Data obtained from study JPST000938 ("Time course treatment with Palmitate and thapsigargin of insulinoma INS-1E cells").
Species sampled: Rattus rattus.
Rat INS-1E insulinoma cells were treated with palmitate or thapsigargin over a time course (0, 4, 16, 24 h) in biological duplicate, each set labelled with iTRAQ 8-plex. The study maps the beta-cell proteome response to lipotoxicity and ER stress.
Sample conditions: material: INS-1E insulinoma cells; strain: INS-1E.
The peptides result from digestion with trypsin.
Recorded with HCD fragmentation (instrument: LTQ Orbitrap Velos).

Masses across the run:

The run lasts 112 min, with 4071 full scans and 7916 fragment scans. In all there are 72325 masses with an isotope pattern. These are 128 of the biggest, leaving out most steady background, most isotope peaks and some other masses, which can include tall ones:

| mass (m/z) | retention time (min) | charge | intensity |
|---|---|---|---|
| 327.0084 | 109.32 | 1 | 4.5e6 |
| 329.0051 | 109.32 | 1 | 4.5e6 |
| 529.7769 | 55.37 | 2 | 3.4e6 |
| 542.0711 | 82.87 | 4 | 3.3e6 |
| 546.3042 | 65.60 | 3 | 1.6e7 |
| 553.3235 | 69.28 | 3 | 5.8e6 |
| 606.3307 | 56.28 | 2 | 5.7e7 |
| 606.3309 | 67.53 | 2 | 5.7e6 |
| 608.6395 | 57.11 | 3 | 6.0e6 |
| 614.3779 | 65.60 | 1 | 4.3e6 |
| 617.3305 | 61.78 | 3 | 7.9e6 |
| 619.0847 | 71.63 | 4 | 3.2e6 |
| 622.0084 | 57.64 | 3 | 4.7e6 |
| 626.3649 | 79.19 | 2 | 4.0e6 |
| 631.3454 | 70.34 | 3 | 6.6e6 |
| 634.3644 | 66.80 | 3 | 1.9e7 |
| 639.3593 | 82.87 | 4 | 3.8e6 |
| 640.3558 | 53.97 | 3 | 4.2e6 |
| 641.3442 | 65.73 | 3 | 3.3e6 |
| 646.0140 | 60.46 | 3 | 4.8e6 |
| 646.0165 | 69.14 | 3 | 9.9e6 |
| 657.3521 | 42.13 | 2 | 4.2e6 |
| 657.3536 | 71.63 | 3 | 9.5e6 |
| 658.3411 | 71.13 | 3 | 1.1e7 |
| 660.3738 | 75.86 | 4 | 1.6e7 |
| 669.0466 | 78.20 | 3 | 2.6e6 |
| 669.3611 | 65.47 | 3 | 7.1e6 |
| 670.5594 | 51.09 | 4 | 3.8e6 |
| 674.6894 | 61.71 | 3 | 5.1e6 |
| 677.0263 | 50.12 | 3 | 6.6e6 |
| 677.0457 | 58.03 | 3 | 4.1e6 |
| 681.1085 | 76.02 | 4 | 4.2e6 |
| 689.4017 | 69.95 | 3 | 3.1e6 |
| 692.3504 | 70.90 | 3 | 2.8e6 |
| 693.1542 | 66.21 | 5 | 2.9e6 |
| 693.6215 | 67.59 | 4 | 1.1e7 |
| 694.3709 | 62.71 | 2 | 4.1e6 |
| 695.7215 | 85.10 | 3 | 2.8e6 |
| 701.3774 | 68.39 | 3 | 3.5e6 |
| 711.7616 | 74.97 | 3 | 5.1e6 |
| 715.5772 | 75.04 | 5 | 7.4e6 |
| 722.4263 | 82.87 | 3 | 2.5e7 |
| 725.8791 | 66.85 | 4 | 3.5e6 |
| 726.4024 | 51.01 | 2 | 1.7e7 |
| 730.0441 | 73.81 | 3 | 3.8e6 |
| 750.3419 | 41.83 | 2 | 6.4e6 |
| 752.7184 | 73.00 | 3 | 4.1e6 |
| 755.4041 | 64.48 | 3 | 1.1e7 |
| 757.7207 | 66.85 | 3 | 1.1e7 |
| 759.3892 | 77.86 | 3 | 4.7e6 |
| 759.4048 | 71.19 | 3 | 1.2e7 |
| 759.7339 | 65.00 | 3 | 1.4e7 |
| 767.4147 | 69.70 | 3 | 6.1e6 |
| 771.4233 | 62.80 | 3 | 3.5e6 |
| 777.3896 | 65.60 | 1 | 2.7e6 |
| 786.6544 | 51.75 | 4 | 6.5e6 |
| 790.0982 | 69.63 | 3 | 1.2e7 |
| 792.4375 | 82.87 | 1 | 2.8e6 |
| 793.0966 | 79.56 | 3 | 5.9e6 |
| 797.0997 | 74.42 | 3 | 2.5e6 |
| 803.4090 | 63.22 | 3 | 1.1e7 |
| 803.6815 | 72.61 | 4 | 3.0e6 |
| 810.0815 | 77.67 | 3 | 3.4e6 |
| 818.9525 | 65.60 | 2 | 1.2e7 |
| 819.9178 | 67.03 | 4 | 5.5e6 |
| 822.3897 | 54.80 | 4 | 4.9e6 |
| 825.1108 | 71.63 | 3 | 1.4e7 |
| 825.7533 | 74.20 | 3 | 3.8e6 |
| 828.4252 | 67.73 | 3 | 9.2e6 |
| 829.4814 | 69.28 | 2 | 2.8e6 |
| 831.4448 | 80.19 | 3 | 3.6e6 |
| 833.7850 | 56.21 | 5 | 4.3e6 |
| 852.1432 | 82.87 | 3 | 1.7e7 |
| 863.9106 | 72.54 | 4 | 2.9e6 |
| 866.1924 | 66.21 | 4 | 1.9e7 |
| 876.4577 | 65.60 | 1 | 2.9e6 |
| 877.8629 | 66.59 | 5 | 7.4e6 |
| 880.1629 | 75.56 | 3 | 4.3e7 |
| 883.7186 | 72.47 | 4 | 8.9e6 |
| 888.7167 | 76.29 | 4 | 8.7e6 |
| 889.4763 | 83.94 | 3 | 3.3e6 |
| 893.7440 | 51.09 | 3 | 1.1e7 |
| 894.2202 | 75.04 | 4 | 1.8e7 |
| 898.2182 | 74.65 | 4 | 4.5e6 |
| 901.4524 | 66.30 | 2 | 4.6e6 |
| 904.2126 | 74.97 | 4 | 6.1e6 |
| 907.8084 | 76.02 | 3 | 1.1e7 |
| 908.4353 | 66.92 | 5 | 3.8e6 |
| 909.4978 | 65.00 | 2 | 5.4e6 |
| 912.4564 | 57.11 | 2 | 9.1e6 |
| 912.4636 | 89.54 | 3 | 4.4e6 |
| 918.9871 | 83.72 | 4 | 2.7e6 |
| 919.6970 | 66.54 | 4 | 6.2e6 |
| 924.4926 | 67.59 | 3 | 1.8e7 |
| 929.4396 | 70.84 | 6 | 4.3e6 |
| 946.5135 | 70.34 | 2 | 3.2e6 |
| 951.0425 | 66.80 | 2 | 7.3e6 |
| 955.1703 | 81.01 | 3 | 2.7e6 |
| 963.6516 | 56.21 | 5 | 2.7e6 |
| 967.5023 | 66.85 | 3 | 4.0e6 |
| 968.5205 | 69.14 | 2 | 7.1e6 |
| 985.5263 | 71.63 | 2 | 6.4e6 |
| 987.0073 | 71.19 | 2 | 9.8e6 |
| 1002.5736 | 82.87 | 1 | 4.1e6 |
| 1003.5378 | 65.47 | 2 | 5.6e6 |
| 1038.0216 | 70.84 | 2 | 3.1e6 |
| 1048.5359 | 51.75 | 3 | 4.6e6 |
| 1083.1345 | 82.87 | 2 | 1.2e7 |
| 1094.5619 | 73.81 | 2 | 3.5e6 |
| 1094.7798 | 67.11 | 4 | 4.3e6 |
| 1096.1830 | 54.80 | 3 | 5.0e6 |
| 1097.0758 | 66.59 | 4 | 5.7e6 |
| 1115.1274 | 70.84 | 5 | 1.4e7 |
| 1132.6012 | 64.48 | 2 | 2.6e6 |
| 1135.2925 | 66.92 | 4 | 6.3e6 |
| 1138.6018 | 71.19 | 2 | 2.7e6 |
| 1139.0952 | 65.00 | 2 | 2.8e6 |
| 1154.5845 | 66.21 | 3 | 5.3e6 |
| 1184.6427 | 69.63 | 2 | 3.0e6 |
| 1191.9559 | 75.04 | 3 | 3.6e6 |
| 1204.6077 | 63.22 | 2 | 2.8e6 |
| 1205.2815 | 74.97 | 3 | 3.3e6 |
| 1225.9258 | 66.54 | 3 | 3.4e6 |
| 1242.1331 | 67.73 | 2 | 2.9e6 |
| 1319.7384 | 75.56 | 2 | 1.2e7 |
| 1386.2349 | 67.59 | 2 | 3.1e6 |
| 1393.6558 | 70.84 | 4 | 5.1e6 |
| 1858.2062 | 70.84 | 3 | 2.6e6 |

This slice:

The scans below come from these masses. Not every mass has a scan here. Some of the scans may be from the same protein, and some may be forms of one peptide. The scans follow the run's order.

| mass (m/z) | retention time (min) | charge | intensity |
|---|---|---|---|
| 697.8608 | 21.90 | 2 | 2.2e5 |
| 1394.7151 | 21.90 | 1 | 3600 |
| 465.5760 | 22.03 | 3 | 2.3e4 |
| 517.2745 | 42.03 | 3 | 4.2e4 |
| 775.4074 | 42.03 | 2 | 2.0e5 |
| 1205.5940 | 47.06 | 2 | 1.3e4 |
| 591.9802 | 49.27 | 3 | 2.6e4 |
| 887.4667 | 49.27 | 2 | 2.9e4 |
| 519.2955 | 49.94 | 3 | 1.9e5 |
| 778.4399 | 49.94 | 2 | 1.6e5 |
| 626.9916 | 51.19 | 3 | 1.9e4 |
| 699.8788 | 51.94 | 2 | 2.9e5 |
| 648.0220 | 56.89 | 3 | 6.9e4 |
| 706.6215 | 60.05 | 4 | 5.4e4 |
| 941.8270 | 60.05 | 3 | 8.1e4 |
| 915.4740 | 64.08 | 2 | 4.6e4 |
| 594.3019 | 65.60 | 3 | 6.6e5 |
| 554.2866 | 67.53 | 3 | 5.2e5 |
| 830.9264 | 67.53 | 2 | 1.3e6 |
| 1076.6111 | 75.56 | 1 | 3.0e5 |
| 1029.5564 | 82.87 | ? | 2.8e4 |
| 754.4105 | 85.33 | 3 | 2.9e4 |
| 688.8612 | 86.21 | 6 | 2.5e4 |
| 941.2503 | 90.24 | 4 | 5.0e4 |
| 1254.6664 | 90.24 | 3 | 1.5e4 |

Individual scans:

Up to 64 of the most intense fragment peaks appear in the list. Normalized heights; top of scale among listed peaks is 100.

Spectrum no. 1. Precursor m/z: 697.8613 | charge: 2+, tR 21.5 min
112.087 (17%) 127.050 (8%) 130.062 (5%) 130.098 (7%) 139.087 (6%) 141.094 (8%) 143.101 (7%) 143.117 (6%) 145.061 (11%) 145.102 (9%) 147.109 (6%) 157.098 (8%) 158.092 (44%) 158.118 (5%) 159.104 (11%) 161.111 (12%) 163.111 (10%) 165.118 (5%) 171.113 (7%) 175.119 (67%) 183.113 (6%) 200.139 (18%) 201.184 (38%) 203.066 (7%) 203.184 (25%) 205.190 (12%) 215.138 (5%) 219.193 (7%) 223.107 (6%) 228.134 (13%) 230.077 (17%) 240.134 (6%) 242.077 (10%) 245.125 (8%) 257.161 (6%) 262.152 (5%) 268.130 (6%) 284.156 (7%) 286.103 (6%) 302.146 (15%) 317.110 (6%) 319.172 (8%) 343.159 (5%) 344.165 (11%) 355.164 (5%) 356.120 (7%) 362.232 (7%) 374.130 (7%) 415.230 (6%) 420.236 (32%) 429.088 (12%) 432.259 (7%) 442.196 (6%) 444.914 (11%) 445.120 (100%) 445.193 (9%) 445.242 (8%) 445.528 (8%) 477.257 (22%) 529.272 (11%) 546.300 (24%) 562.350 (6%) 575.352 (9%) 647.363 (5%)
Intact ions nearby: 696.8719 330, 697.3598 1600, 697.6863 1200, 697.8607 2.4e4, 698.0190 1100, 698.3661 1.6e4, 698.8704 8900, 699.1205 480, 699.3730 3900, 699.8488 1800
Identified fragments:
mz,ion
175.119,y1 +R
262.152,y2 +S
319.172,y3 +G
432.259,y4 +I
546.300,y5 +N
420.236,b1 +[iTRAQ8plex]-D
477.257,b2 +G
647.363,b4 +LG
158.092,y1-NH3
245.125,y2-NH3
302.146,y3-NH3
415.230,y4-NH3
529.272,y5-NH3
562.350,a3
228.134,internal GLG
317.110,internal SDN
343.159,internal DNI
374.130,internal GSDN
112.087,Imm-R-NH3
Candidate: [iTRAQ8plex]-DGLGSDNIGSR
Estimated confidence: very high
From: RNA-binding protein 10 (Rbm10, P70501, Rattus norvegicus)

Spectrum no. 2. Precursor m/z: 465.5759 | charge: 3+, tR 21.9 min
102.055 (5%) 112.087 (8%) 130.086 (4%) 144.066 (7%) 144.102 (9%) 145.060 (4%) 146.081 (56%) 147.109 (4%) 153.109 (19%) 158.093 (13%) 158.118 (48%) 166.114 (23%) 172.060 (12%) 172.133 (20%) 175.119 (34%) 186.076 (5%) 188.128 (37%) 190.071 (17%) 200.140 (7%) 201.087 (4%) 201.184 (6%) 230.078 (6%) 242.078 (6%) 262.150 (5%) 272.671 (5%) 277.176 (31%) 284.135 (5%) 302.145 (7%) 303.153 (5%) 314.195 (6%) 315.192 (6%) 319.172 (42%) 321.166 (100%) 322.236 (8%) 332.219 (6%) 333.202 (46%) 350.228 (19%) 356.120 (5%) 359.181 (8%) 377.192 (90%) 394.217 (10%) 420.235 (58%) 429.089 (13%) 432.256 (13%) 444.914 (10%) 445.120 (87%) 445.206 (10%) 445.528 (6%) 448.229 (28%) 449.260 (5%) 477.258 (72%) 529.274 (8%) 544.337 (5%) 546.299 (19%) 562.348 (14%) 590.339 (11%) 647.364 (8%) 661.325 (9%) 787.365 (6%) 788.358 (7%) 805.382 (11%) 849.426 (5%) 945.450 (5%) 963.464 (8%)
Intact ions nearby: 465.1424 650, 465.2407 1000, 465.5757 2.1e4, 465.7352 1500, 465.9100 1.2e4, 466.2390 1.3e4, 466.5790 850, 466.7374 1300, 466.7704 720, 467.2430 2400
Same neutral mass as scan 1, at another charge and at about the same time. Shared peaks include scan 1's b1, b2, b4, y1, y2, y3, y4 and y5.
Identified fragments:
mz,ion
175.119,y1 +R
262.150,y2 +S
319.172,y3 +G
432.256,y4 +I
546.299,y5 +N
661.325,y6 +D
805.382,y8 +GS
420.235,b1 +[iTRAQ8plex]-D
477.258,b2 +G
590.339,b3 +L
647.364,b4 +G
849.426,b6 +SD
963.464,b7 +N
158.093,y1-NH3
302.145,y3-NH3
529.274,y5-NH3
787.365,y8-H2O
788.358,y8-NH3
945.450,b7-H2O
449.260,a2
562.348,a3
112.087,Imm-R-NH3
Candidate: [iTRAQ8plex]-DGLGSDNIGSR
Estimated confidence: very high
From: RNA-binding protein 10 (Rbm10, P70501, Rattus norvegicus)

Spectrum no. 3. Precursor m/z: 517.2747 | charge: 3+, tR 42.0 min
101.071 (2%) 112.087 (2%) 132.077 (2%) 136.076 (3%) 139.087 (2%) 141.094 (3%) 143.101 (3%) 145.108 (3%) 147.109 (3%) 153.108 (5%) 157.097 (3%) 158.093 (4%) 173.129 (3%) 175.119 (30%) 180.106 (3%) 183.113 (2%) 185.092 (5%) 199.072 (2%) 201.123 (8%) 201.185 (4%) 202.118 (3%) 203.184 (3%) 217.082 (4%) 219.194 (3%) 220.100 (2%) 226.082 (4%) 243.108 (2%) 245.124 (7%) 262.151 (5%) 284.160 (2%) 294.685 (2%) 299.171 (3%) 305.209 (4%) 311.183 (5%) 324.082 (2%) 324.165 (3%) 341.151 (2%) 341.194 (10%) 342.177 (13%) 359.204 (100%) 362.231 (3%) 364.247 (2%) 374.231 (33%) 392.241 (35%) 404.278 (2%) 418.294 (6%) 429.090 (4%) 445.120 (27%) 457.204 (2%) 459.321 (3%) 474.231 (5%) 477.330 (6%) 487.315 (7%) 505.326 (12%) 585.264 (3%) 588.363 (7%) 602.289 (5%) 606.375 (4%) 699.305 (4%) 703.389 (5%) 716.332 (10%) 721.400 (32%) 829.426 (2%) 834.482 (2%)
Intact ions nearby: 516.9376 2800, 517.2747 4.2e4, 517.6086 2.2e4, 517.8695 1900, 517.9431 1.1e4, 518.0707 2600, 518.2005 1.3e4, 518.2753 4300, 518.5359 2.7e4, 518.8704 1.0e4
Identified fragments:
mz,ion
175.119,y1 +R
262.151,y2 +S
359.204,y3 +P
180.106,y3²⁺
474.231,y4 +D
602.289,y5 +Q
716.332,y6 +N
392.241,b1 +[iTRAQ8plex]-S
505.326,b2 +L
606.375,b3 +T
721.400,b4 +D
834.482,b5 +L
158.093,y1-NH3
245.124,y2-NH3
341.194,y3-H2O
342.177,y3-NH3
457.204,y4-NH3
585.264,y5-NH3
699.305,y6-NH3
487.315,b2-H2O
588.363,b3-H2O
703.389,b4-H2O
364.247,a1
477.330,a2
157.097,internal PS-CO
185.092,internal PS
199.072,internal TD-H2O
217.082,internal TD
243.108,internal NQ
341.151,internal QDP
101.071,Imm-Q
112.087,Imm-R-NH3
305.209,cleaved tag
Candidate: [iTRAQ8plex]-SLTDLNQDPSR
Estimated confidence: very high
From: Phospholipid phosphatase-related protein type 4 (Plppr4, Q7TMB7, Rattus norvegicus)

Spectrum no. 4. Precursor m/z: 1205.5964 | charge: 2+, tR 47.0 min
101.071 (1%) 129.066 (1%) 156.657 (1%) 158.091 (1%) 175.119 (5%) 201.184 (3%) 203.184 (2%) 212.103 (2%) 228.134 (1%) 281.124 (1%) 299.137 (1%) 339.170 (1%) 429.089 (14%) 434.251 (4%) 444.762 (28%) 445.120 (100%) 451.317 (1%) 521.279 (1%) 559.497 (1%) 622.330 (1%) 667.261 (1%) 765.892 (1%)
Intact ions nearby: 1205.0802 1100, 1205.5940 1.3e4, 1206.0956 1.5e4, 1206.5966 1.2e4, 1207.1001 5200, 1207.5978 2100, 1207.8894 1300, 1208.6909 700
Identified fragments: nothing assigned
Candidate: no reliable match

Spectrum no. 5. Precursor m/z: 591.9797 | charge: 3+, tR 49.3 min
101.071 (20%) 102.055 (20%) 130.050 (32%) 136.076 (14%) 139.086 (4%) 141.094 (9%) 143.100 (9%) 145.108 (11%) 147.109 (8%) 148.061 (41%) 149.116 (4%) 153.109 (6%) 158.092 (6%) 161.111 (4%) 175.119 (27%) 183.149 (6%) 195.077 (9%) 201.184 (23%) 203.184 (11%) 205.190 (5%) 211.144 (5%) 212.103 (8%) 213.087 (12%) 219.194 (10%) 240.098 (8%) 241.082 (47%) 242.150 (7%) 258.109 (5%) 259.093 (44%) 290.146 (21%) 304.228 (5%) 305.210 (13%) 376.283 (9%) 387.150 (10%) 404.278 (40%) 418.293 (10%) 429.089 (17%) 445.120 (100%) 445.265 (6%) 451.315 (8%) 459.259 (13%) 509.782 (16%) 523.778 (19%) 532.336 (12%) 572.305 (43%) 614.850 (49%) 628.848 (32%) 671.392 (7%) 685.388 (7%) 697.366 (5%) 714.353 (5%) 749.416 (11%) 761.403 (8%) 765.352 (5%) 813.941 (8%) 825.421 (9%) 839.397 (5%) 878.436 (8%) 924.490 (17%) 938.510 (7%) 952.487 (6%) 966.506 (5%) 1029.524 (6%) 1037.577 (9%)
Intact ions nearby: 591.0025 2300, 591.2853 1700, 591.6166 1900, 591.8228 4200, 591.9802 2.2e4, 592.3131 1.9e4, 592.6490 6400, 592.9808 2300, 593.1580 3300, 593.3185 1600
Identified fragments:
mz,ion
148.061,y1 +E
404.278,b1 +[iTRAQ8plex]-V
532.336,b2 +Q
761.403,b5 +GGD
459.259,b6²⁺ +R
523.778,b7²⁺ +E
572.305,b8²⁺ +P
628.848,b9²⁺ +L
685.388,b10²⁺ +L
749.416,b11²⁺ +Q
813.941,b12²⁺ +E
130.050,y1-H2O
259.093,y2-H2O
387.150,y3-H2O
1029.524,b7-NH3
376.283,a1
101.071,Imm-Q
102.055,Imm-E
305.210,cleaved tag
Candidate: [iTRAQ8plex]-VQGGDREPLLQEE
Estimated confidence: very high
From: RING finger protein 112 (Rnf112, O70418, Rattus norvegicus)

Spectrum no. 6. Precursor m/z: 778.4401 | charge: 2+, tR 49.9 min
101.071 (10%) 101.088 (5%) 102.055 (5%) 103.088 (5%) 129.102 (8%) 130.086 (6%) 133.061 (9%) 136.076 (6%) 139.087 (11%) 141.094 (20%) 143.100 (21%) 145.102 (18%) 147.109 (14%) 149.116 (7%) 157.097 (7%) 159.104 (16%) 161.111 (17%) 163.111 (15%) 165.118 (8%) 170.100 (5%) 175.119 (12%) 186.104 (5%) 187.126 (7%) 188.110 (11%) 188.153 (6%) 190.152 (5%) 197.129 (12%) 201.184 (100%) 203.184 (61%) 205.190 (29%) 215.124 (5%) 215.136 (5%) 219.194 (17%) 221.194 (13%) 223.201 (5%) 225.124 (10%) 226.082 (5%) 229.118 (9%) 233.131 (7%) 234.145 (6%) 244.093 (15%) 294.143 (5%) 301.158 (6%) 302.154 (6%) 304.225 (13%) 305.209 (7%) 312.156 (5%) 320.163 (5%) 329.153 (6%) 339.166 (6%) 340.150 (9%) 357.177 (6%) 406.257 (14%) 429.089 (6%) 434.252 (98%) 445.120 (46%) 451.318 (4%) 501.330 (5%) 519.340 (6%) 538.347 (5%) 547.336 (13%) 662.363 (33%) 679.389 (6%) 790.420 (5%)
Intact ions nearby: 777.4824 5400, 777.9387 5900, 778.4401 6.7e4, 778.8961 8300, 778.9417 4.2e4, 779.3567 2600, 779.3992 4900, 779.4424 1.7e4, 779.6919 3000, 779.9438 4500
Identified fragments:
mz,ion
451.318,y1 +K[iTRAQ8plex]
538.347,y2 +S
434.252,b1 +[iTRAQ8plex]-E
547.336,b2 +L
662.363,b3 +D
790.420,b4 +Q
406.257,a1
519.340,a2
357.177,internal LDQ
101.071,Imm-Q
102.055,Imm-E
305.209,cleaved tag
Candidate: [iTRAQ8plex]-ELDQLDSK[iTRAQ8plex]
Estimated confidence: very high
From: Pre-mRNA cleavage complex 2 protein Pcf11 (Pcf11, A0A8I6GJT1, Rattus norvegicus)

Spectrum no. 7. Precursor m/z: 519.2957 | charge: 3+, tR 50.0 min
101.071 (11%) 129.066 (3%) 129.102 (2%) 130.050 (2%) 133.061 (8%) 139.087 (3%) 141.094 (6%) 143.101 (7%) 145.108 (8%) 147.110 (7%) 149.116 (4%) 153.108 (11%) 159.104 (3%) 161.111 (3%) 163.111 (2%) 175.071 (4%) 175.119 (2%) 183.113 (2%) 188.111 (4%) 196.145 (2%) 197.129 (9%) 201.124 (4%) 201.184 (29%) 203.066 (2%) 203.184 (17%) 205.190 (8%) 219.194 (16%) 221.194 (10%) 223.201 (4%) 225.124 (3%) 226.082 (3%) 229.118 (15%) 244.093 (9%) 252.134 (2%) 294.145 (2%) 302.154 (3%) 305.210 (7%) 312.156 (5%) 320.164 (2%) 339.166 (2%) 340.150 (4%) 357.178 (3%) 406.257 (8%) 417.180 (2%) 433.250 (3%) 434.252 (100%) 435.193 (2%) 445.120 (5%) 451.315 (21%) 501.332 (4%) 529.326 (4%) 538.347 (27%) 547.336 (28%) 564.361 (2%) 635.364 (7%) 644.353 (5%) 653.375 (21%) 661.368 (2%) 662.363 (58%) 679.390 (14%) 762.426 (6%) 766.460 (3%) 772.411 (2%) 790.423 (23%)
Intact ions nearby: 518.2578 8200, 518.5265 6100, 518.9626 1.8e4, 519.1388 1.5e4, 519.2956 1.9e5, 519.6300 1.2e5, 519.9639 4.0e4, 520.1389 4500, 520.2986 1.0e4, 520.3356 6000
The same neutral mass as scan 6, in a different charge state and at about the same time. Shared peaks include that scan's b1, b2, b3, b4, y1 and y2.
Identified fragments:
mz,ion
451.315,y1 +K[iTRAQ8plex]
538.347,y2 +S
653.375,y3 +D
766.460,y4 +L
434.252,b1 +[iTRAQ8plex]-E
547.336,b2 +L
662.363,b3 +D
790.423,b4 +Q
635.364,y3-H2O
529.326,b2-H2O
644.353,b3-H2O
772.411,b4-H2O
406.257,a1
762.426,a4
175.071,internal DS-CO
201.124,internal LD-CO
203.066,internal DS
229.118,internal LD
244.093,internal DQ
357.178,internal LDQ
101.071,Imm-Q
305.210,cleaved tag
Candidate: [iTRAQ8plex]-ELDQLDSK[iTRAQ8plex]
Estimated confidence: very high
From: Pre-mRNA cleavage complex 2 protein Pcf11 (Pcf11, A0A8I6GJT1, Rattus norvegicus)

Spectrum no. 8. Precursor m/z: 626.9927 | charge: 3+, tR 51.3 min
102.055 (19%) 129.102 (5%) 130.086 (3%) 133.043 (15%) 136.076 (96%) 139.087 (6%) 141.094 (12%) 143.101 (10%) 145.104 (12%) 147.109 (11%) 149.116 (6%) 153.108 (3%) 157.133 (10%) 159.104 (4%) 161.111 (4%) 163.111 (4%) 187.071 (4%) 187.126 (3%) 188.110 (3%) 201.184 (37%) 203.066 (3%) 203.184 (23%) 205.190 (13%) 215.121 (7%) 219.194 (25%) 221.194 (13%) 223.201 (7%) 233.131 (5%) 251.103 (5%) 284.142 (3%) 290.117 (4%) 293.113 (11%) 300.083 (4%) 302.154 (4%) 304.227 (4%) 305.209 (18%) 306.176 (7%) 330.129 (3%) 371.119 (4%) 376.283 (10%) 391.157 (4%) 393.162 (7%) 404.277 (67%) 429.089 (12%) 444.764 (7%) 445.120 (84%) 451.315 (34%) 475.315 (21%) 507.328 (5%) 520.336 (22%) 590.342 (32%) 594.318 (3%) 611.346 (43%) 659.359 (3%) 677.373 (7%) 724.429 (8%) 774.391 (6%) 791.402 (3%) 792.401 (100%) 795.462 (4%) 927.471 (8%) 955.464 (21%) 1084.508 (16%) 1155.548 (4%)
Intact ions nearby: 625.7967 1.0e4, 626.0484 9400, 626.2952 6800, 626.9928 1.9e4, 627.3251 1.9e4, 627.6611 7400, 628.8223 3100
Identified fragments:
mz,ion
451.315,y1 +K[iTRAQ8plex]
611.346,y2 +C[Carbamidomethyl]
306.176,y2²⁺
724.429,y3 +I
795.462,y4 +A
404.277,b1 +[iTRAQ8plex]-V
475.315,b2 +A
590.342,b3 +D
677.373,b4 +S
792.401,b5 +D
955.464,b6 +Y
1084.508,b7 +E
1155.548,b8 +A
594.318,y2-NH3
659.359,b4-H2O
774.391,b5-H2O
376.283,a1
927.471,a6
187.071,internal AD
203.066,internal DS
293.113,internal YE
102.055,Imm-E
133.043,Imm-C(cam)
136.076,Imm-Y
305.209,cleaved tag
Candidate: [iTRAQ8plex]-VADSDYEAIC[Carbamidomethyl]K[iTRAQ8plex]
Estimated confidence: very high
From: RCG51764, isoform CRA_e (rCG_51764, A6K3C3, Rattus norvegicus)

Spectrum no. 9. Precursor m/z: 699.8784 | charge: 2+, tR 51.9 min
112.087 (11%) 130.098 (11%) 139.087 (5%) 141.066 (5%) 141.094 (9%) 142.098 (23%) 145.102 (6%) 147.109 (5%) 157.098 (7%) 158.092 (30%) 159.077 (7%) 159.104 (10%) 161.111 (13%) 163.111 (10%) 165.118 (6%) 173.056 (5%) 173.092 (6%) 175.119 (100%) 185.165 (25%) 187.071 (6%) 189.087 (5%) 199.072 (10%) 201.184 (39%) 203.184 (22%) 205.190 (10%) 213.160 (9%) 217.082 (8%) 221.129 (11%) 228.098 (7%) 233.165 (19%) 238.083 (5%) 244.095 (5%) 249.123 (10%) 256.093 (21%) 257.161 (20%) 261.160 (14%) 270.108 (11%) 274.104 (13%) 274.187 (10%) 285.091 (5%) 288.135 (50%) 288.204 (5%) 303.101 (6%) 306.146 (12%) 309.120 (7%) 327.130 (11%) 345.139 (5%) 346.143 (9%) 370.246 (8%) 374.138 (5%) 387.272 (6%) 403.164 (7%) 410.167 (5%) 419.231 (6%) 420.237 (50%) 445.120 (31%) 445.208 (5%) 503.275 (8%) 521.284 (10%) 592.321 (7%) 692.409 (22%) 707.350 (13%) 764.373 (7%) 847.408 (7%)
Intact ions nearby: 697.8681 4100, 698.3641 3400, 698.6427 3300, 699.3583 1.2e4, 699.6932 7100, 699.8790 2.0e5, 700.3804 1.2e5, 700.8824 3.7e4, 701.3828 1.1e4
Identified fragments:
mz,ion
175.119,y1 +R
274.187,y2 +V
387.272,y3 +L
692.409,y6 +GTF
420.237,b1 +[iTRAQ8plex]-D
521.284,b2 +T
592.321,b3 +A
707.350,b4 +D
764.373,b5 +G
158.092,y1-NH3
257.161,y2-NH3
370.246,y3-NH3
503.275,b2-H2O
847.408,b6-H2O
244.095,internal ADG
256.093,internal DGT-H2O
274.104,internal DGT
288.135,internal GTF-H2O
306.146,internal GTF
345.139,internal TADG
419.231,internal GTFL
112.087,Imm-R-NH3
Candidate: [iTRAQ8plex]-DTADGTFLVR
Estimated confidence: very high
From: Phosphatidylinositol 3-kinase regulatory subunit alpha (Pik3r1, Q63787, Rattus norvegicus)

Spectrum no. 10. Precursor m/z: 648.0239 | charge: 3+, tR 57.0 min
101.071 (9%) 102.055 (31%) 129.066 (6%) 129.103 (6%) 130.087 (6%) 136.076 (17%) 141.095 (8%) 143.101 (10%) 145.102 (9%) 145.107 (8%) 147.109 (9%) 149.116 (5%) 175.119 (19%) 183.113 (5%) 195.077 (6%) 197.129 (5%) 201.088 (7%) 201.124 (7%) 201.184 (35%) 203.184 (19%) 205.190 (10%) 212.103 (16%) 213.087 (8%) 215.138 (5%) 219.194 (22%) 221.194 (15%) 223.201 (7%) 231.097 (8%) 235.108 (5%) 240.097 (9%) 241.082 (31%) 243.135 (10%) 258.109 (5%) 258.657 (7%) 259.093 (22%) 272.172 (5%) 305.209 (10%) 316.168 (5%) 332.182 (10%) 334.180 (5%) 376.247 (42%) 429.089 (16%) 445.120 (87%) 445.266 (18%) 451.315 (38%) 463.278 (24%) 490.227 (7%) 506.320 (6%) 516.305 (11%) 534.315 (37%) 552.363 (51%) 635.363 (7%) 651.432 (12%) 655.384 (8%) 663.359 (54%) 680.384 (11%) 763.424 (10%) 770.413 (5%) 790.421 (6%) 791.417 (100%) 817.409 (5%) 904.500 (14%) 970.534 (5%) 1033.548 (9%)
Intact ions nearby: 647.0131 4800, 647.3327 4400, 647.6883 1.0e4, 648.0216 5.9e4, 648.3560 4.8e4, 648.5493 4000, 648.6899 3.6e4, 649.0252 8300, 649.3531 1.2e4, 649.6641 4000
Identified fragments:
mz,ion
451.315,y1 +K[iTRAQ8plex]
552.363,y2 +T
651.432,y3 +V
376.247,b1 +[iTRAQ8plex]-A
463.278,b2 +S
534.315,b3 +A
663.359,b4 +E
791.417,b5 +Q
904.500,b6 +I
1033.548,b7 +E
445.266,b2-H2O
516.305,b3-H2O
506.320,a3
635.363,a4
763.424,a5
183.113,internal VT-H2O
201.088,internal AE
201.124,internal VT
215.138,internal IE-CO
231.097,internal EE-CO
240.097,internal EQ-H2O
241.082,internal EE-H2O
243.135,internal IE
258.109,internal EQ
259.093,internal EE
101.071,Imm-Q
102.055,Imm-E
305.209,cleaved tag
Candidate: [iTRAQ8plex]-ASAEQIEEEVTK[iTRAQ8plex]
Estimated confidence: very high
From: Histidine--tRNA ligase, cytoplasmic (Hars1, Q4QQV4, Rattus norvegicus)

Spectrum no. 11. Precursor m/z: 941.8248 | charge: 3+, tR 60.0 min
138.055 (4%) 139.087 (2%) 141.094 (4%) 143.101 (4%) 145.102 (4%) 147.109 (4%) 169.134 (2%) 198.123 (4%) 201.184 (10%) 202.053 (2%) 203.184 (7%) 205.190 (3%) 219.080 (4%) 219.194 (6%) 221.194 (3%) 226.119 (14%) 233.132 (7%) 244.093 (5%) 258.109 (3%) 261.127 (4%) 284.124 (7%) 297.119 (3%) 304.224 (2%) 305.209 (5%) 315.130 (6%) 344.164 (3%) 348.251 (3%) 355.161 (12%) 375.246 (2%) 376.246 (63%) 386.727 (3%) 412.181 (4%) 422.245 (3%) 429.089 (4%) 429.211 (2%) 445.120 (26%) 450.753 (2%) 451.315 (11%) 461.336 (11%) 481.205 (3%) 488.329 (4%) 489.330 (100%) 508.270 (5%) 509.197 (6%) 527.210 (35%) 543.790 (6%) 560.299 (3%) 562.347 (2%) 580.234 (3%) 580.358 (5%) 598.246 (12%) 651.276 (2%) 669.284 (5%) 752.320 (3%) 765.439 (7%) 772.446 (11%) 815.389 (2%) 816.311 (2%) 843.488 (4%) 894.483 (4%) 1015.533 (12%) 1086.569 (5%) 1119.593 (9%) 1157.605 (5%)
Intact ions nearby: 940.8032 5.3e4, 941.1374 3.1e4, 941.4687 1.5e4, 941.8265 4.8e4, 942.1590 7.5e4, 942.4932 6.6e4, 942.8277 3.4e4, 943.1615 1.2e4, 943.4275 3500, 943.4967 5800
Identified fragments:
mz,ion
451.315,y1 +K[iTRAQ8plex]
580.358,y2 +E
765.439,y4 +GQ
894.483,y5 +E
1119.593,y7 +PQ
560.299,y7²⁺
376.246,b1 +[iTRAQ8plex]-A
489.330,b2 +I
772.446,b5 +PGE
843.488,b6 +A
1015.533,b8 +GD
1086.569,b9 +A
1157.605,b10 +A
562.347,y2-H2O
348.251,a1
461.336,a2
198.123,internal PQ-CO
219.080,internal AM[Oxidation]
226.119,internal PQ
233.132,internal M[Oxidation]L-CO
244.093,internal AGD
258.109,internal QE
261.127,internal M[Oxidation]L
284.124,internal PGE
297.119,internal QEG-H2O
315.130,internal QEG
355.161,internal PQE
412.181,internal PQEG
527.210,internal PGEAGD
669.284,internal PQEGQE
305.209,cleaved tag
Candidate: [iTRAQ8plex]-AIPGEAGDAAM[Oxidation]LSSLPQEGQEK[iTRAQ8plex]
Estimated confidence: very high
From: Regulator of microtubule dynamics protein 3 (Rmdn3, Q66H15, Rattus norvegicus)

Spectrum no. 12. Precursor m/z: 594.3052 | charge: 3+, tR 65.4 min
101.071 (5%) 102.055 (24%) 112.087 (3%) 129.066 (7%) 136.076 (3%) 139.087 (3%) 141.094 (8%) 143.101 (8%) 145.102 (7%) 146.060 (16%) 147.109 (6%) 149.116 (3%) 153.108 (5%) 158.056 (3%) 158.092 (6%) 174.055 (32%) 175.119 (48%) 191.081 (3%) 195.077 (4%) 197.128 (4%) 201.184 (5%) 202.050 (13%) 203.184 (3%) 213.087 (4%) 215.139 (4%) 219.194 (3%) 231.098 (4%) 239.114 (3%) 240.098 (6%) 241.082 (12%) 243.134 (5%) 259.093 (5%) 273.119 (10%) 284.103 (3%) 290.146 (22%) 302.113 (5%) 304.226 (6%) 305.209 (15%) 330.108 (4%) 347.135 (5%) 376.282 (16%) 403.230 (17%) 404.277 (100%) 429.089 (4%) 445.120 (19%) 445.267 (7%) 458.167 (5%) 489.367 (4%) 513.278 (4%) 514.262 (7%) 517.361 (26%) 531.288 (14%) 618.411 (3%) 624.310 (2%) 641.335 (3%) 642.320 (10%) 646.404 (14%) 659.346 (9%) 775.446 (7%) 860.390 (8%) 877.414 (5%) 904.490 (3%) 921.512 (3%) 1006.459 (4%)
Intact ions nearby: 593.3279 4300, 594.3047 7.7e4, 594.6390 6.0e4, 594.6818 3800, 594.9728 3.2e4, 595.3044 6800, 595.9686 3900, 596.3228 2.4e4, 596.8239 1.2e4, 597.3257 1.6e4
Identified fragments:
mz,ion
175.119,y1 +R
290.146,y2 +D
403.230,y3 +I
531.288,y4 +Q
659.346,y5 +Q
877.414,y6 +W[Dioxidation]
1006.459,y7 +E
404.277,b1 +[iTRAQ8plex]-V
517.361,b2 +I
646.404,b3 +E
775.446,b4 +E
904.490,b5 +E
158.092,y1-NH3
273.119,y2-NH3
513.278,y4-H2O
514.262,y4-NH3
641.335,y5-H2O
642.320,y5-NH3
860.390,y6-NH3
376.282,a1
489.367,a2
618.411,a3
215.139,internal IE-CO
231.098,internal EE-CO
241.082,internal EE-H2O
243.134,internal IE
259.093,internal EE
347.135,internal W[Dioxidation]Q
101.071,Imm-Q
102.055,Imm-E
112.087,Imm-R-NH3
305.209,cleaved tag
Candidate: [iTRAQ8plex]-VIEEEW[Dioxidation]QQIDR
Estimated confidence: high
From: Solute carrier family 25 member 3 (Tmpo, A0A8I6AFR4, Rattus norvegicus)

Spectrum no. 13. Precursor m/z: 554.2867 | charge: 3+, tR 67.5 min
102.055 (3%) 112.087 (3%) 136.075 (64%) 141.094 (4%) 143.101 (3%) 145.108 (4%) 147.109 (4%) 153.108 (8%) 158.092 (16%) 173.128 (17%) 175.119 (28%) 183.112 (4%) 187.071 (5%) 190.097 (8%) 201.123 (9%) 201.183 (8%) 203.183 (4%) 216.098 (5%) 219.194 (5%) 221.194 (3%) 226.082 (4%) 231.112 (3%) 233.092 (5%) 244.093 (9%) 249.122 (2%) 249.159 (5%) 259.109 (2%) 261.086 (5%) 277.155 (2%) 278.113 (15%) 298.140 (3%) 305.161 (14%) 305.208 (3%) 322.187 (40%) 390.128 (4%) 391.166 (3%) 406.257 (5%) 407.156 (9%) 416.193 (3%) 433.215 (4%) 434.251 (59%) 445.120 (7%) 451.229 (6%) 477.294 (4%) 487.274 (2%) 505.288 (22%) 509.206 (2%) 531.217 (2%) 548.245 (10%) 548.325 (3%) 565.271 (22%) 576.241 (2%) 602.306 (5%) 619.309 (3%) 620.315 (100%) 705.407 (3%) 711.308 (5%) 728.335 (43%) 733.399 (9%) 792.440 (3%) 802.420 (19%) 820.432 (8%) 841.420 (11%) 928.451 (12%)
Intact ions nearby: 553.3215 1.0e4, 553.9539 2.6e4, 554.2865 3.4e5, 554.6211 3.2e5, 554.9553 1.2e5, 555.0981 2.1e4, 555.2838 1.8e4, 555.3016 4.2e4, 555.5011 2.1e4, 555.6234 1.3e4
Identified fragments:
mz,ion
175.119,y1 +R
322.187,y2 +F
451.229,y3 +E
565.271,y4 +N
728.335,y5 +Y
841.420,y6 +L
928.451,y7 +S
434.251,b1 +[iTRAQ8plex]-E
505.288,b2 +A
620.315,b3 +D
733.399,b4 +L
820.432,b5 +S
158.092,y1-NH3
305.161,y2-NH3
433.215,y3-H2O
548.245,y4-NH3
711.308,y5-NH3
602.306,b3-H2O
802.420,b5-H2O
406.257,a1
477.294,a2
705.407,a4
792.440,a5
173.128,internal LS-CO
183.112,internal LS-H2O
187.071,internal AD
201.123,internal LS
216.098,internal NE-CO
226.082,internal NE-H2O
244.093,internal NE
249.159,internal LY-CO
277.155,internal LY
278.113,internal YN
391.166,internal NEF
407.156,internal YNE
102.055,Imm-E
112.087,Imm-R-NH3
136.075,Imm-Y
305.208,cleaved tag
Candidate: [iTRAQ8plex]-EADLSLYNEFR
Estimated confidence: very high
From: Rab-3A-interacting protein (Rab3ip, Q62739, Rattus norvegicus)

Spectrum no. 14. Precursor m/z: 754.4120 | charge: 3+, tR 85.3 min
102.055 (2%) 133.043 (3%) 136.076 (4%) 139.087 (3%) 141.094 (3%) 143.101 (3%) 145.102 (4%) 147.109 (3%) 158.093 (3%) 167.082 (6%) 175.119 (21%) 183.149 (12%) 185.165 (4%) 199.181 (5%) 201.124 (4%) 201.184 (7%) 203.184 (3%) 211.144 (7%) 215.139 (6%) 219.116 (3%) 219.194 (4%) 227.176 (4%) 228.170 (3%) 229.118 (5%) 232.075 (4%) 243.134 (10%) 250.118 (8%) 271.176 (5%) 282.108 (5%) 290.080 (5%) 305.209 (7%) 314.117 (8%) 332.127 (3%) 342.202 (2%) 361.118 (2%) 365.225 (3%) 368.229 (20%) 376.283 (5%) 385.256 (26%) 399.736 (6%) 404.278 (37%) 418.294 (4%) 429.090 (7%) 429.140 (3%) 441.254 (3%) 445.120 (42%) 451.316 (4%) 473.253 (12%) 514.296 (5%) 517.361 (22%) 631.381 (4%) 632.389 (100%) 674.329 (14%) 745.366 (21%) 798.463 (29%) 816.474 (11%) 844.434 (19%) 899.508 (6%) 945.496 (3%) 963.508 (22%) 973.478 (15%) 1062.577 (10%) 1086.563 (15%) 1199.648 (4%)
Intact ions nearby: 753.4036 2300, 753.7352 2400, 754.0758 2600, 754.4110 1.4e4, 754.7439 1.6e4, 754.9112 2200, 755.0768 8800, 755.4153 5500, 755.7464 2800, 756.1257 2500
Identified fragments:
mz,ion
175.119,y1 +R
385.256,y3 +PI
514.296,y4 +E
674.329,y5 +C[Carbamidomethyl]
745.366,y6 +A
844.434,y7 +V
973.478,y8 +E
1086.563,y9 +L
1199.648,y10 +I
404.278,b1 +[iTRAQ8plex]-V
517.361,b2 +L
632.389,b3 +D
816.474,b5 +PS
963.508,b6 +M[Oxidation]
1062.577,b7 +V
158.093,y1-NH3
271.176,y2-NH3
368.229,y3-NH3
798.463,b5-H2O
899.508,b6-CH4SO
945.496,b6-H2O
376.283,a1
183.149,internal PI-CO
199.181,internal IL-CO
201.124,internal LD-CO
211.144,internal PI
215.139,internal LE-CO
227.176,internal IL
229.118,internal LD
232.075,internal AC[Carbamidomethyl]
243.134,internal LE
290.080,internal C[Carbamidomethyl]E
314.117,internal PSM[Oxidation]-H2O
332.127,internal PSM[Oxidation]
342.202,internal LEV
361.118,internal AC[Carbamidomethyl]E
102.055,Imm-E
133.043,Imm-C(cam)
305.209,cleaved tag
Candidate: [iTRAQ8plex]-VLDPSM[Oxidation]VILEVAC[Carbamidomethyl]EPIR
Estimated confidence: very high
From: Anaphase-promoting complex subunit 2 (Anapc2, F7EWF8, Rattus norvegicus)

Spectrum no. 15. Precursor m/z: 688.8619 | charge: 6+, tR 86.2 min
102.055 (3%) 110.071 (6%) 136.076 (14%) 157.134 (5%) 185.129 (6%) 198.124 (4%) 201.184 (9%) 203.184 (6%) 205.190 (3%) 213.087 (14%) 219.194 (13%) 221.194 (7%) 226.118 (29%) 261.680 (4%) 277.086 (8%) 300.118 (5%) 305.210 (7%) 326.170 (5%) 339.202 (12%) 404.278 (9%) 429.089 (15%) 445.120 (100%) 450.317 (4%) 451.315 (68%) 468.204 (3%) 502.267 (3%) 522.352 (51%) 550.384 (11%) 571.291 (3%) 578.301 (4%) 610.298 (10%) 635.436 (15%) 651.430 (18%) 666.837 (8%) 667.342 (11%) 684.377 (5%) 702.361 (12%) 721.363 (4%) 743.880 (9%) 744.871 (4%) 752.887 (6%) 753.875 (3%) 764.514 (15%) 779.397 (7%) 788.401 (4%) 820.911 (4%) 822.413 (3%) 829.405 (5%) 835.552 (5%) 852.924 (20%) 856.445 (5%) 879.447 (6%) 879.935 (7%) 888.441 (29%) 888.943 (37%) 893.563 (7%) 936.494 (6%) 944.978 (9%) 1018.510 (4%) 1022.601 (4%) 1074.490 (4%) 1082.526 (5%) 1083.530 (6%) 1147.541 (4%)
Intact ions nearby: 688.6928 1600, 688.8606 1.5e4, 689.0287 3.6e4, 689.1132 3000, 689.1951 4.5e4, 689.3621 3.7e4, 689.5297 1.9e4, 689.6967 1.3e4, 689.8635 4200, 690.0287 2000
Identified fragments:
mz,ion
451.315,y1 +K[iTRAQ8plex]
522.352,y2 +A
261.680,y2²⁺
635.436,y3 +L
835.552,y5 +SL
404.278,b1 +[iTRAQ8plex]-V
721.363,b4 +SDD
822.413,b5 +T
1082.526,b7 +IM[Oxidation]
610.298,b8²⁺ +H
666.837,b9²⁺ +L
702.361,b10²⁺ +A
752.887,b11²⁺ +T
788.401,b12²⁺ +A
852.924,b13²⁺ +E
888.441,b14²⁺ +A
944.978,b15²⁺ +L
1018.510,b16²⁺ +M[Oxidation]
743.880,b11-H2O²⁺
779.397,b12-H2O²⁺
879.447,b14-H2O²⁺
157.134,internal LA-CO
185.129,internal LA
198.124,internal PQ-CO
213.087,internal PD
226.118,internal PQ
277.086,internal M[Oxidation]E
300.118,internal SPD
326.170,internal PDL
339.202,internal LPQ
502.267,internal PQLY
102.055,Imm-E
110.071,Imm-H
136.076,Imm-Y
305.210,cleaved tag
667.342,b9²⁺ iso1
879.935,b14-H2O²⁺ iso1
888.943,b14²⁺ iso1
1083.530,b7 iso1
Candidate: [iTRAQ8plex]-VSDDTIM[Oxidation]HLATAEALM[Oxidation]EAGSSPDLPQLYSLLAK[iTRAQ8plex]
Estimated confidence: very high
From: ADP-ribosylhydrolase ARH1 (Adprh, Q02589, Rattus norvegicus)

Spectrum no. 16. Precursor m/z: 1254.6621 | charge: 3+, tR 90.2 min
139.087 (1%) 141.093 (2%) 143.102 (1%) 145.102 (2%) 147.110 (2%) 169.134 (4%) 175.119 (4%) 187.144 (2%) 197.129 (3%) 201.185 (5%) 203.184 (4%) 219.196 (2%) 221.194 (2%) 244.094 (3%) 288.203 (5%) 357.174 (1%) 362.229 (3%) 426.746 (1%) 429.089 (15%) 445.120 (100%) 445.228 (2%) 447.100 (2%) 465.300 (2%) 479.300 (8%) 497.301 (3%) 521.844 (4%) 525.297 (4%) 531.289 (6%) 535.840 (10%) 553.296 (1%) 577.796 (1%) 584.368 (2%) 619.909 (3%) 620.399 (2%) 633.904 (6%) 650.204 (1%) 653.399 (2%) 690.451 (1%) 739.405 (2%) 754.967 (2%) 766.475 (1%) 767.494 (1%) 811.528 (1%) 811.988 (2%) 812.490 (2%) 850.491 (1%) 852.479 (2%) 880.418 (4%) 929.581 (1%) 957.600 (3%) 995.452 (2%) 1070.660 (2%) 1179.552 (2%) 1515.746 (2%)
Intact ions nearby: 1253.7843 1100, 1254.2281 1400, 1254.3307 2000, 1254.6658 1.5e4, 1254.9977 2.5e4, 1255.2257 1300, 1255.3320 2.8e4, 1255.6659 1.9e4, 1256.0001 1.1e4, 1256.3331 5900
Identified fragments:
mz,ion
175.119,y1 +R
288.203,y2 +I
531.289,y4 +NE
880.418,y7 +FSD
995.452,y8 +D
1179.552,y10 +AI
362.229,b1 +[iTRAQ8plex]-G
525.297,b2 +Y
957.600,b3 +K[iTRAQ8plex]
479.300,b3²⁺
1070.660,b4 +I
535.840,b4²⁺
584.368,b5²⁺ +P
633.904,b6²⁺ +V
690.451,b7²⁺ +I
754.967,b8²⁺ +E
811.988,b9²⁺ +N
497.301,a2
929.581,a3
357.174,internal IEN
553.296,internal PVIEN
812.490,b9²⁺ iso1
Candidate: [iTRAQ8plex]-GYK[iTRAQ8plex]IPVIENLGATLDQFDAIDFSDNEIR
Estimated confidence: very high
From: Small nuclear ribonucleoprotein polypeptide A' (Snrpa1, A0A8I6AMZ5, Rattus norvegicus)

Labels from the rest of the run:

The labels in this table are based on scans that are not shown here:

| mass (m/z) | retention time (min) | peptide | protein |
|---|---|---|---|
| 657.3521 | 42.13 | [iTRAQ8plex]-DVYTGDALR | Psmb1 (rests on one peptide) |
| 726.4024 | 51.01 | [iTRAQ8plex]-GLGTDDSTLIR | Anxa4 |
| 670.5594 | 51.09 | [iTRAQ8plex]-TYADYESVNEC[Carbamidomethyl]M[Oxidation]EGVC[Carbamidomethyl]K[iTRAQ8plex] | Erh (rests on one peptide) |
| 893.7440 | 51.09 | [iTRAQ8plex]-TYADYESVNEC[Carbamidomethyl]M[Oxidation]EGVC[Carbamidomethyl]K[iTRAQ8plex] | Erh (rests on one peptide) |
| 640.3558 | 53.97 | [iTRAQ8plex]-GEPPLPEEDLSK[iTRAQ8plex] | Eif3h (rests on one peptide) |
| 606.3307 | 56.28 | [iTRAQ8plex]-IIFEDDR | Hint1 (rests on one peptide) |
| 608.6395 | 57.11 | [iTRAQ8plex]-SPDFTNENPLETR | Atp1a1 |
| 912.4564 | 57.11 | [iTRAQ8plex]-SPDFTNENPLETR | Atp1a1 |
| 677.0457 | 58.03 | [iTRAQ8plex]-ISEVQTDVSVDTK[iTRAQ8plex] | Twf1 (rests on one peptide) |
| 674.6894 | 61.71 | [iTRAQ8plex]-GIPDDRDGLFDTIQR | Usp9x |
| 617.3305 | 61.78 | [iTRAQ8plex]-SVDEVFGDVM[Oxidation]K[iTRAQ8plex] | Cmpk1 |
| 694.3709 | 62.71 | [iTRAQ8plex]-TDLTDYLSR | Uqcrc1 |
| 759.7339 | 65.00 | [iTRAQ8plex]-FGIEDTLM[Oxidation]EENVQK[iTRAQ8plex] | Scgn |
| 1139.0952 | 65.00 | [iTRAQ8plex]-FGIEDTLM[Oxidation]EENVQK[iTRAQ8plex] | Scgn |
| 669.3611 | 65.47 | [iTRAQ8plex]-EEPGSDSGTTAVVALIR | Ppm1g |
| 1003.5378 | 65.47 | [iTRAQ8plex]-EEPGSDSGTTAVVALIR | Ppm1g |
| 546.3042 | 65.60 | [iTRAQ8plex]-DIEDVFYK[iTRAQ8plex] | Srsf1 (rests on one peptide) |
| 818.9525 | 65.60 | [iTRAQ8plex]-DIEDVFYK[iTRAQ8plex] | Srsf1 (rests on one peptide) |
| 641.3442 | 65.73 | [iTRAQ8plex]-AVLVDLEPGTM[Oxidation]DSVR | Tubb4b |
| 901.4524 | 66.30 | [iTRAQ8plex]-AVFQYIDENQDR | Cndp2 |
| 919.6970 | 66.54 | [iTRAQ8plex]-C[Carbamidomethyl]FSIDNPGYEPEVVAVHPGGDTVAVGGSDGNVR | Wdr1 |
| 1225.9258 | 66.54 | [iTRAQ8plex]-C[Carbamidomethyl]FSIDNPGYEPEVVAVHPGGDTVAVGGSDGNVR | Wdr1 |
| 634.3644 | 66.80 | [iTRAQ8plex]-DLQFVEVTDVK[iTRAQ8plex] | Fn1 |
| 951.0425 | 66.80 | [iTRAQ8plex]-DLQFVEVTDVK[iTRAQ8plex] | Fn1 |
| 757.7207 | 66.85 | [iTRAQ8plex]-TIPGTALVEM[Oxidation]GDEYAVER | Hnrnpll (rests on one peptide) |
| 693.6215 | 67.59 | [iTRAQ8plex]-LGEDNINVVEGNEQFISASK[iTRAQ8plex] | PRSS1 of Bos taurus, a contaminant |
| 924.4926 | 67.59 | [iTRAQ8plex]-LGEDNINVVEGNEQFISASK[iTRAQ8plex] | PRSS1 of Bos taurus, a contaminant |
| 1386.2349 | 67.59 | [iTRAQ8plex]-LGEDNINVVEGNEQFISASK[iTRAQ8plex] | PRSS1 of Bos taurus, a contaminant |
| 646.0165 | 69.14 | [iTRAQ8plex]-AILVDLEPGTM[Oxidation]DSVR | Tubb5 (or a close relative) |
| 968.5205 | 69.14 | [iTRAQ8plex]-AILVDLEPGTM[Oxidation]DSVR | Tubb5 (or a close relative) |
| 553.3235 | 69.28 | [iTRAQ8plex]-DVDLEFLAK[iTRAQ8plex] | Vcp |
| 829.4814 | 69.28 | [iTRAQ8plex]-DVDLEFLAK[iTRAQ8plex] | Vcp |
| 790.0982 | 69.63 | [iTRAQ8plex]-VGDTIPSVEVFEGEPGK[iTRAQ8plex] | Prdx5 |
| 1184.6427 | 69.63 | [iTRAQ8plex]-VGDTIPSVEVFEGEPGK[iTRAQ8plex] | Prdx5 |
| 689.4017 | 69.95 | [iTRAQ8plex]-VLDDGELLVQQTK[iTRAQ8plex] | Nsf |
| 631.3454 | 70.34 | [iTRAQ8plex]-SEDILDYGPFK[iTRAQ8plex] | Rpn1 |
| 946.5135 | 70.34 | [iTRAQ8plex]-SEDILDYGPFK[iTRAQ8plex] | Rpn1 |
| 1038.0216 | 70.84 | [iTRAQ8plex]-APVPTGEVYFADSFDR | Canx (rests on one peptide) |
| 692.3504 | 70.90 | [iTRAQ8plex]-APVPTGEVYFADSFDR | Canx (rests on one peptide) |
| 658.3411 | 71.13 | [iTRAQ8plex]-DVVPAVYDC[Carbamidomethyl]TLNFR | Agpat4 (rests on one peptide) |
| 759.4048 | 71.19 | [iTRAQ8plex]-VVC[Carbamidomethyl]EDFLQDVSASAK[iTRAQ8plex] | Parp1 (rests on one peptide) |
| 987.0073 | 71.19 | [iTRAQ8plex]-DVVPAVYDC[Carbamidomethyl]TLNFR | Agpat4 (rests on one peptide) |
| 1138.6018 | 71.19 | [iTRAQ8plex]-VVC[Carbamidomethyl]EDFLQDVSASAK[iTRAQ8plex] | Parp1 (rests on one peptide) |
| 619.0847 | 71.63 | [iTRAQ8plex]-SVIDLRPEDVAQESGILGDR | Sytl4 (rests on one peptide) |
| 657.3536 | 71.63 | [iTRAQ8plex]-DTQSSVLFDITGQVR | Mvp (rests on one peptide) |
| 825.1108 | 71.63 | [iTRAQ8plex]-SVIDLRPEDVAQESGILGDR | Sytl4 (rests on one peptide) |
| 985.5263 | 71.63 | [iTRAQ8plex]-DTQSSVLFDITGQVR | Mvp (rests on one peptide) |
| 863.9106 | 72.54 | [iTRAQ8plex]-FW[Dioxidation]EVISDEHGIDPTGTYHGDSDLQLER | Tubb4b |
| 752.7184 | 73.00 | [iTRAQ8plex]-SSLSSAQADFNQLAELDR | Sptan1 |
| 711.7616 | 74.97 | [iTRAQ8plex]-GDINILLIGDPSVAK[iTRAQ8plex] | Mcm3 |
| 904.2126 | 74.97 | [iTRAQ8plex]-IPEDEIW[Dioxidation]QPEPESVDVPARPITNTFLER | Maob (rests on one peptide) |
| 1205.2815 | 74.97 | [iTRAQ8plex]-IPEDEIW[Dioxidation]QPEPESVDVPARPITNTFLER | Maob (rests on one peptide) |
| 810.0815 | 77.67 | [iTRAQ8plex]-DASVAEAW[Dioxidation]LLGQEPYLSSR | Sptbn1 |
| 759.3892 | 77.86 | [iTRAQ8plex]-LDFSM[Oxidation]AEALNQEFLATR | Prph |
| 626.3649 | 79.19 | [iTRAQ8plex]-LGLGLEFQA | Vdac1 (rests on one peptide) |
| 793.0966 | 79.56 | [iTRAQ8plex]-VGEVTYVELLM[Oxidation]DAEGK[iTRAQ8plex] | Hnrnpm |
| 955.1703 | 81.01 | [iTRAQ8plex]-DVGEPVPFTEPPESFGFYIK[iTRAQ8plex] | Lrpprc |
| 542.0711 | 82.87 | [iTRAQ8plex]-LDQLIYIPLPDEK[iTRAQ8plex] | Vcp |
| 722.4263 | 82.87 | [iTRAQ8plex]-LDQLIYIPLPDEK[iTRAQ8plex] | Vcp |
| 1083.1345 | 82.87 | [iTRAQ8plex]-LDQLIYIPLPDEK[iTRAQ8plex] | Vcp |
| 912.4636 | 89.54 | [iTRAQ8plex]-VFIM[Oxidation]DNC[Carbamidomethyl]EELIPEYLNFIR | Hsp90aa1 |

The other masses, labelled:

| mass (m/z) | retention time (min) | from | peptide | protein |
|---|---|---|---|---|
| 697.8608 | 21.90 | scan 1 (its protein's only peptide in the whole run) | [iTRAQ8plex]-DGLGSDNIGSR | Rbm10 (rests on one peptide) |
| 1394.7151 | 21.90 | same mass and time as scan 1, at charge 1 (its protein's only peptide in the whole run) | [iTRAQ8plex]-DGLGSDNIGSR | Rbm10 (rests on one peptide) |
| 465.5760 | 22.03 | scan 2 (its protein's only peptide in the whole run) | [iTRAQ8plex]-DGLGSDNIGSR | Rbm10 (rests on one peptide) |
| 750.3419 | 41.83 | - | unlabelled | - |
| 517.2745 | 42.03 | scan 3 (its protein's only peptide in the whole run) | [iTRAQ8plex]-SLTDLNQDPSR | Plppr4 (rests on one peptide) |
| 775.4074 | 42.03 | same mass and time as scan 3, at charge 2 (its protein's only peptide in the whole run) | [iTRAQ8plex]-SLTDLNQDPSR | Plppr4 (rests on one peptide) |
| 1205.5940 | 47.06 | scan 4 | unlabelled | - |
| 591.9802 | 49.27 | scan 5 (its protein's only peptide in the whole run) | [iTRAQ8plex]-VQGGDREPLLQEE | Rnf112 (rests on one peptide) |
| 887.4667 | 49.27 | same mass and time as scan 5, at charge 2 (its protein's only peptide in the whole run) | [iTRAQ8plex]-VQGGDREPLLQEE | Rnf112 (rests on one peptide) |
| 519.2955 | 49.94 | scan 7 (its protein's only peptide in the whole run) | [iTRAQ8plex]-ELDQLDSK[iTRAQ8plex] | Pcf11 (rests on one peptide) |
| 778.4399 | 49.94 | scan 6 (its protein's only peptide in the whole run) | [iTRAQ8plex]-ELDQLDSK[iTRAQ8plex] | Pcf11 (rests on one peptide) |
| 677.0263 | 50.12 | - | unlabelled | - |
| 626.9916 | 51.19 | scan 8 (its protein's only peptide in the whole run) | [iTRAQ8plex]-VADSDYEAIC[Carbamidomethyl]K[iTRAQ8plex] | RCG51764, isoform CRA_e (A6K3C3) (rests on one peptide) |
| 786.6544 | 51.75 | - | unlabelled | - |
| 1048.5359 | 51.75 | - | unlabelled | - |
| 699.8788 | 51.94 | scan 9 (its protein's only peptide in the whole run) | [iTRAQ8plex]-DTADGTFLVR | Pik3r1 (rests on one peptide) |
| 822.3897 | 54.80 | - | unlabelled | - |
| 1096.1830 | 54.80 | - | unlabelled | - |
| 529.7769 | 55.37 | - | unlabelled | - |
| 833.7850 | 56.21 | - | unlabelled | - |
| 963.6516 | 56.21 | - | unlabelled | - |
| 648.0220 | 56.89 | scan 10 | [iTRAQ8plex]-ASAEQIEEEVTK[iTRAQ8plex] | Hars1 |
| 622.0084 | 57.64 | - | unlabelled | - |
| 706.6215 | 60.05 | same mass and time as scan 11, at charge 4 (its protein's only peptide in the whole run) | [iTRAQ8plex]-AIPGEAGDAAM[Oxidation]LSSLPQEGQEK[iTRAQ8plex] | Rmdn3 (rests on one peptide) |
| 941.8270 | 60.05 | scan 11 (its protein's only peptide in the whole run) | [iTRAQ8plex]-AIPGEAGDAAM[Oxidation]LSSLPQEGQEK[iTRAQ8plex] | Rmdn3 (rests on one peptide) |
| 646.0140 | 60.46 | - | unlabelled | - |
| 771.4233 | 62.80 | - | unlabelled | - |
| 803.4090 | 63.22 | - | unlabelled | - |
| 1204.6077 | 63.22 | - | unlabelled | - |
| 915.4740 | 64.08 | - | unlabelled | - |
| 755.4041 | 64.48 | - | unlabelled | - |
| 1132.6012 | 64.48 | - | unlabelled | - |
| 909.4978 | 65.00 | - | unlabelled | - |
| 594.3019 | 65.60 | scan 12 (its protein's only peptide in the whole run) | [iTRAQ8plex]-VIEEEW[Dioxidation]QQIDR | Tmpo (rests on one peptide) |
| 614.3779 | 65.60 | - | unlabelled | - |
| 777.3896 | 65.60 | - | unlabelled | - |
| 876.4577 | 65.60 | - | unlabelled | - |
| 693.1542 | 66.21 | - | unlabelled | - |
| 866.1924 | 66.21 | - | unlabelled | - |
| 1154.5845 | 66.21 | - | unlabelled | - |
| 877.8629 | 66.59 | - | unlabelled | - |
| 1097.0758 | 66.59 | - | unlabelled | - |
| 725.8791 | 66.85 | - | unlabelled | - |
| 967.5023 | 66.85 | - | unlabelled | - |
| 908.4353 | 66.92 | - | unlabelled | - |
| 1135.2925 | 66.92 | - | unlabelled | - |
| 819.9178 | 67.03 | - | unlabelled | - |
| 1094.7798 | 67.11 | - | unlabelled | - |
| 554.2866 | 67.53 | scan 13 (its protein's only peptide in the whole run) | [iTRAQ8plex]-EADLSLYNEFR | Rab3ip (rests on one peptide) |
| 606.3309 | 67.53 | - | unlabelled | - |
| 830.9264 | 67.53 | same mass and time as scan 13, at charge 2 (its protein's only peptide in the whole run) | [iTRAQ8plex]-EADLSLYNEFR | Rab3ip (rests on one peptide) |
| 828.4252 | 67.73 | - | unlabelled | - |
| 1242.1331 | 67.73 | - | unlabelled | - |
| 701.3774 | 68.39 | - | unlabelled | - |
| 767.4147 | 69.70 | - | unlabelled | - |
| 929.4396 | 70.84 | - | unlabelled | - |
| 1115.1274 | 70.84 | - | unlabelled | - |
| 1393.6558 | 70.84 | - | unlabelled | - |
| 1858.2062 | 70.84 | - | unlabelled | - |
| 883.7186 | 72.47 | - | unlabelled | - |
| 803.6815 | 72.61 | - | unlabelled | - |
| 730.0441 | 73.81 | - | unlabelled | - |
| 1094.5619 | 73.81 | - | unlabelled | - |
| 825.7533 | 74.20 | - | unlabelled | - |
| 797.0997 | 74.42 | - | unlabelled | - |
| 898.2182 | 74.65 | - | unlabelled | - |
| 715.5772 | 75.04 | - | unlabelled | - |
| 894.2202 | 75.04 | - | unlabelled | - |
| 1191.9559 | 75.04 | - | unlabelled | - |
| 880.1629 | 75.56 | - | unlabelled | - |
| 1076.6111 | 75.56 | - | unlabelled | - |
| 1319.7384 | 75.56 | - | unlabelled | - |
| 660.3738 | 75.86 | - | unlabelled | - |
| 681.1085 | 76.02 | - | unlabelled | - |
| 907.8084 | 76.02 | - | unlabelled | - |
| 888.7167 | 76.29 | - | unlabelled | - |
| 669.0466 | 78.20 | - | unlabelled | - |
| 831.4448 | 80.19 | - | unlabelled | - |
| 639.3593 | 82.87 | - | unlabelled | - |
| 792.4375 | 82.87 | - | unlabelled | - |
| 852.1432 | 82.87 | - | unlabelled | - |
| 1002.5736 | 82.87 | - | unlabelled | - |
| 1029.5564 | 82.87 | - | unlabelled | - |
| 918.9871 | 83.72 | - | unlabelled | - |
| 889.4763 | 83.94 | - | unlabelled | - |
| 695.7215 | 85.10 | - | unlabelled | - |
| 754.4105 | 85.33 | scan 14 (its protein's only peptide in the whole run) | [iTRAQ8plex]-VLDPSM[Oxidation]VILEVAC[Carbamidomethyl]EPIR | Anapc2 (rests on one peptide) |
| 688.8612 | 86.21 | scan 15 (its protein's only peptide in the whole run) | [iTRAQ8plex]-VSDDTIM[Oxidation]HLATAEALM[Oxidation]EAGSSPDLPQLYSLLAK[iTRAQ8plex] | Adprh (rests on one peptide) |
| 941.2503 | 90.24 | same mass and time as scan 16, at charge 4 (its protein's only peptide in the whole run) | [iTRAQ8plex]-GYK[iTRAQ8plex]IPVIENLGATLDQFDAIDFSDNEIR | Snrpa1 (rests on one peptide) |
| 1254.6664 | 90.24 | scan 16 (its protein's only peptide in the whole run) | [iTRAQ8plex]-GYK[iTRAQ8plex]IPVIENLGATLDQFDAIDFSDNEIR | Snrpa1 (rests on one peptide) |
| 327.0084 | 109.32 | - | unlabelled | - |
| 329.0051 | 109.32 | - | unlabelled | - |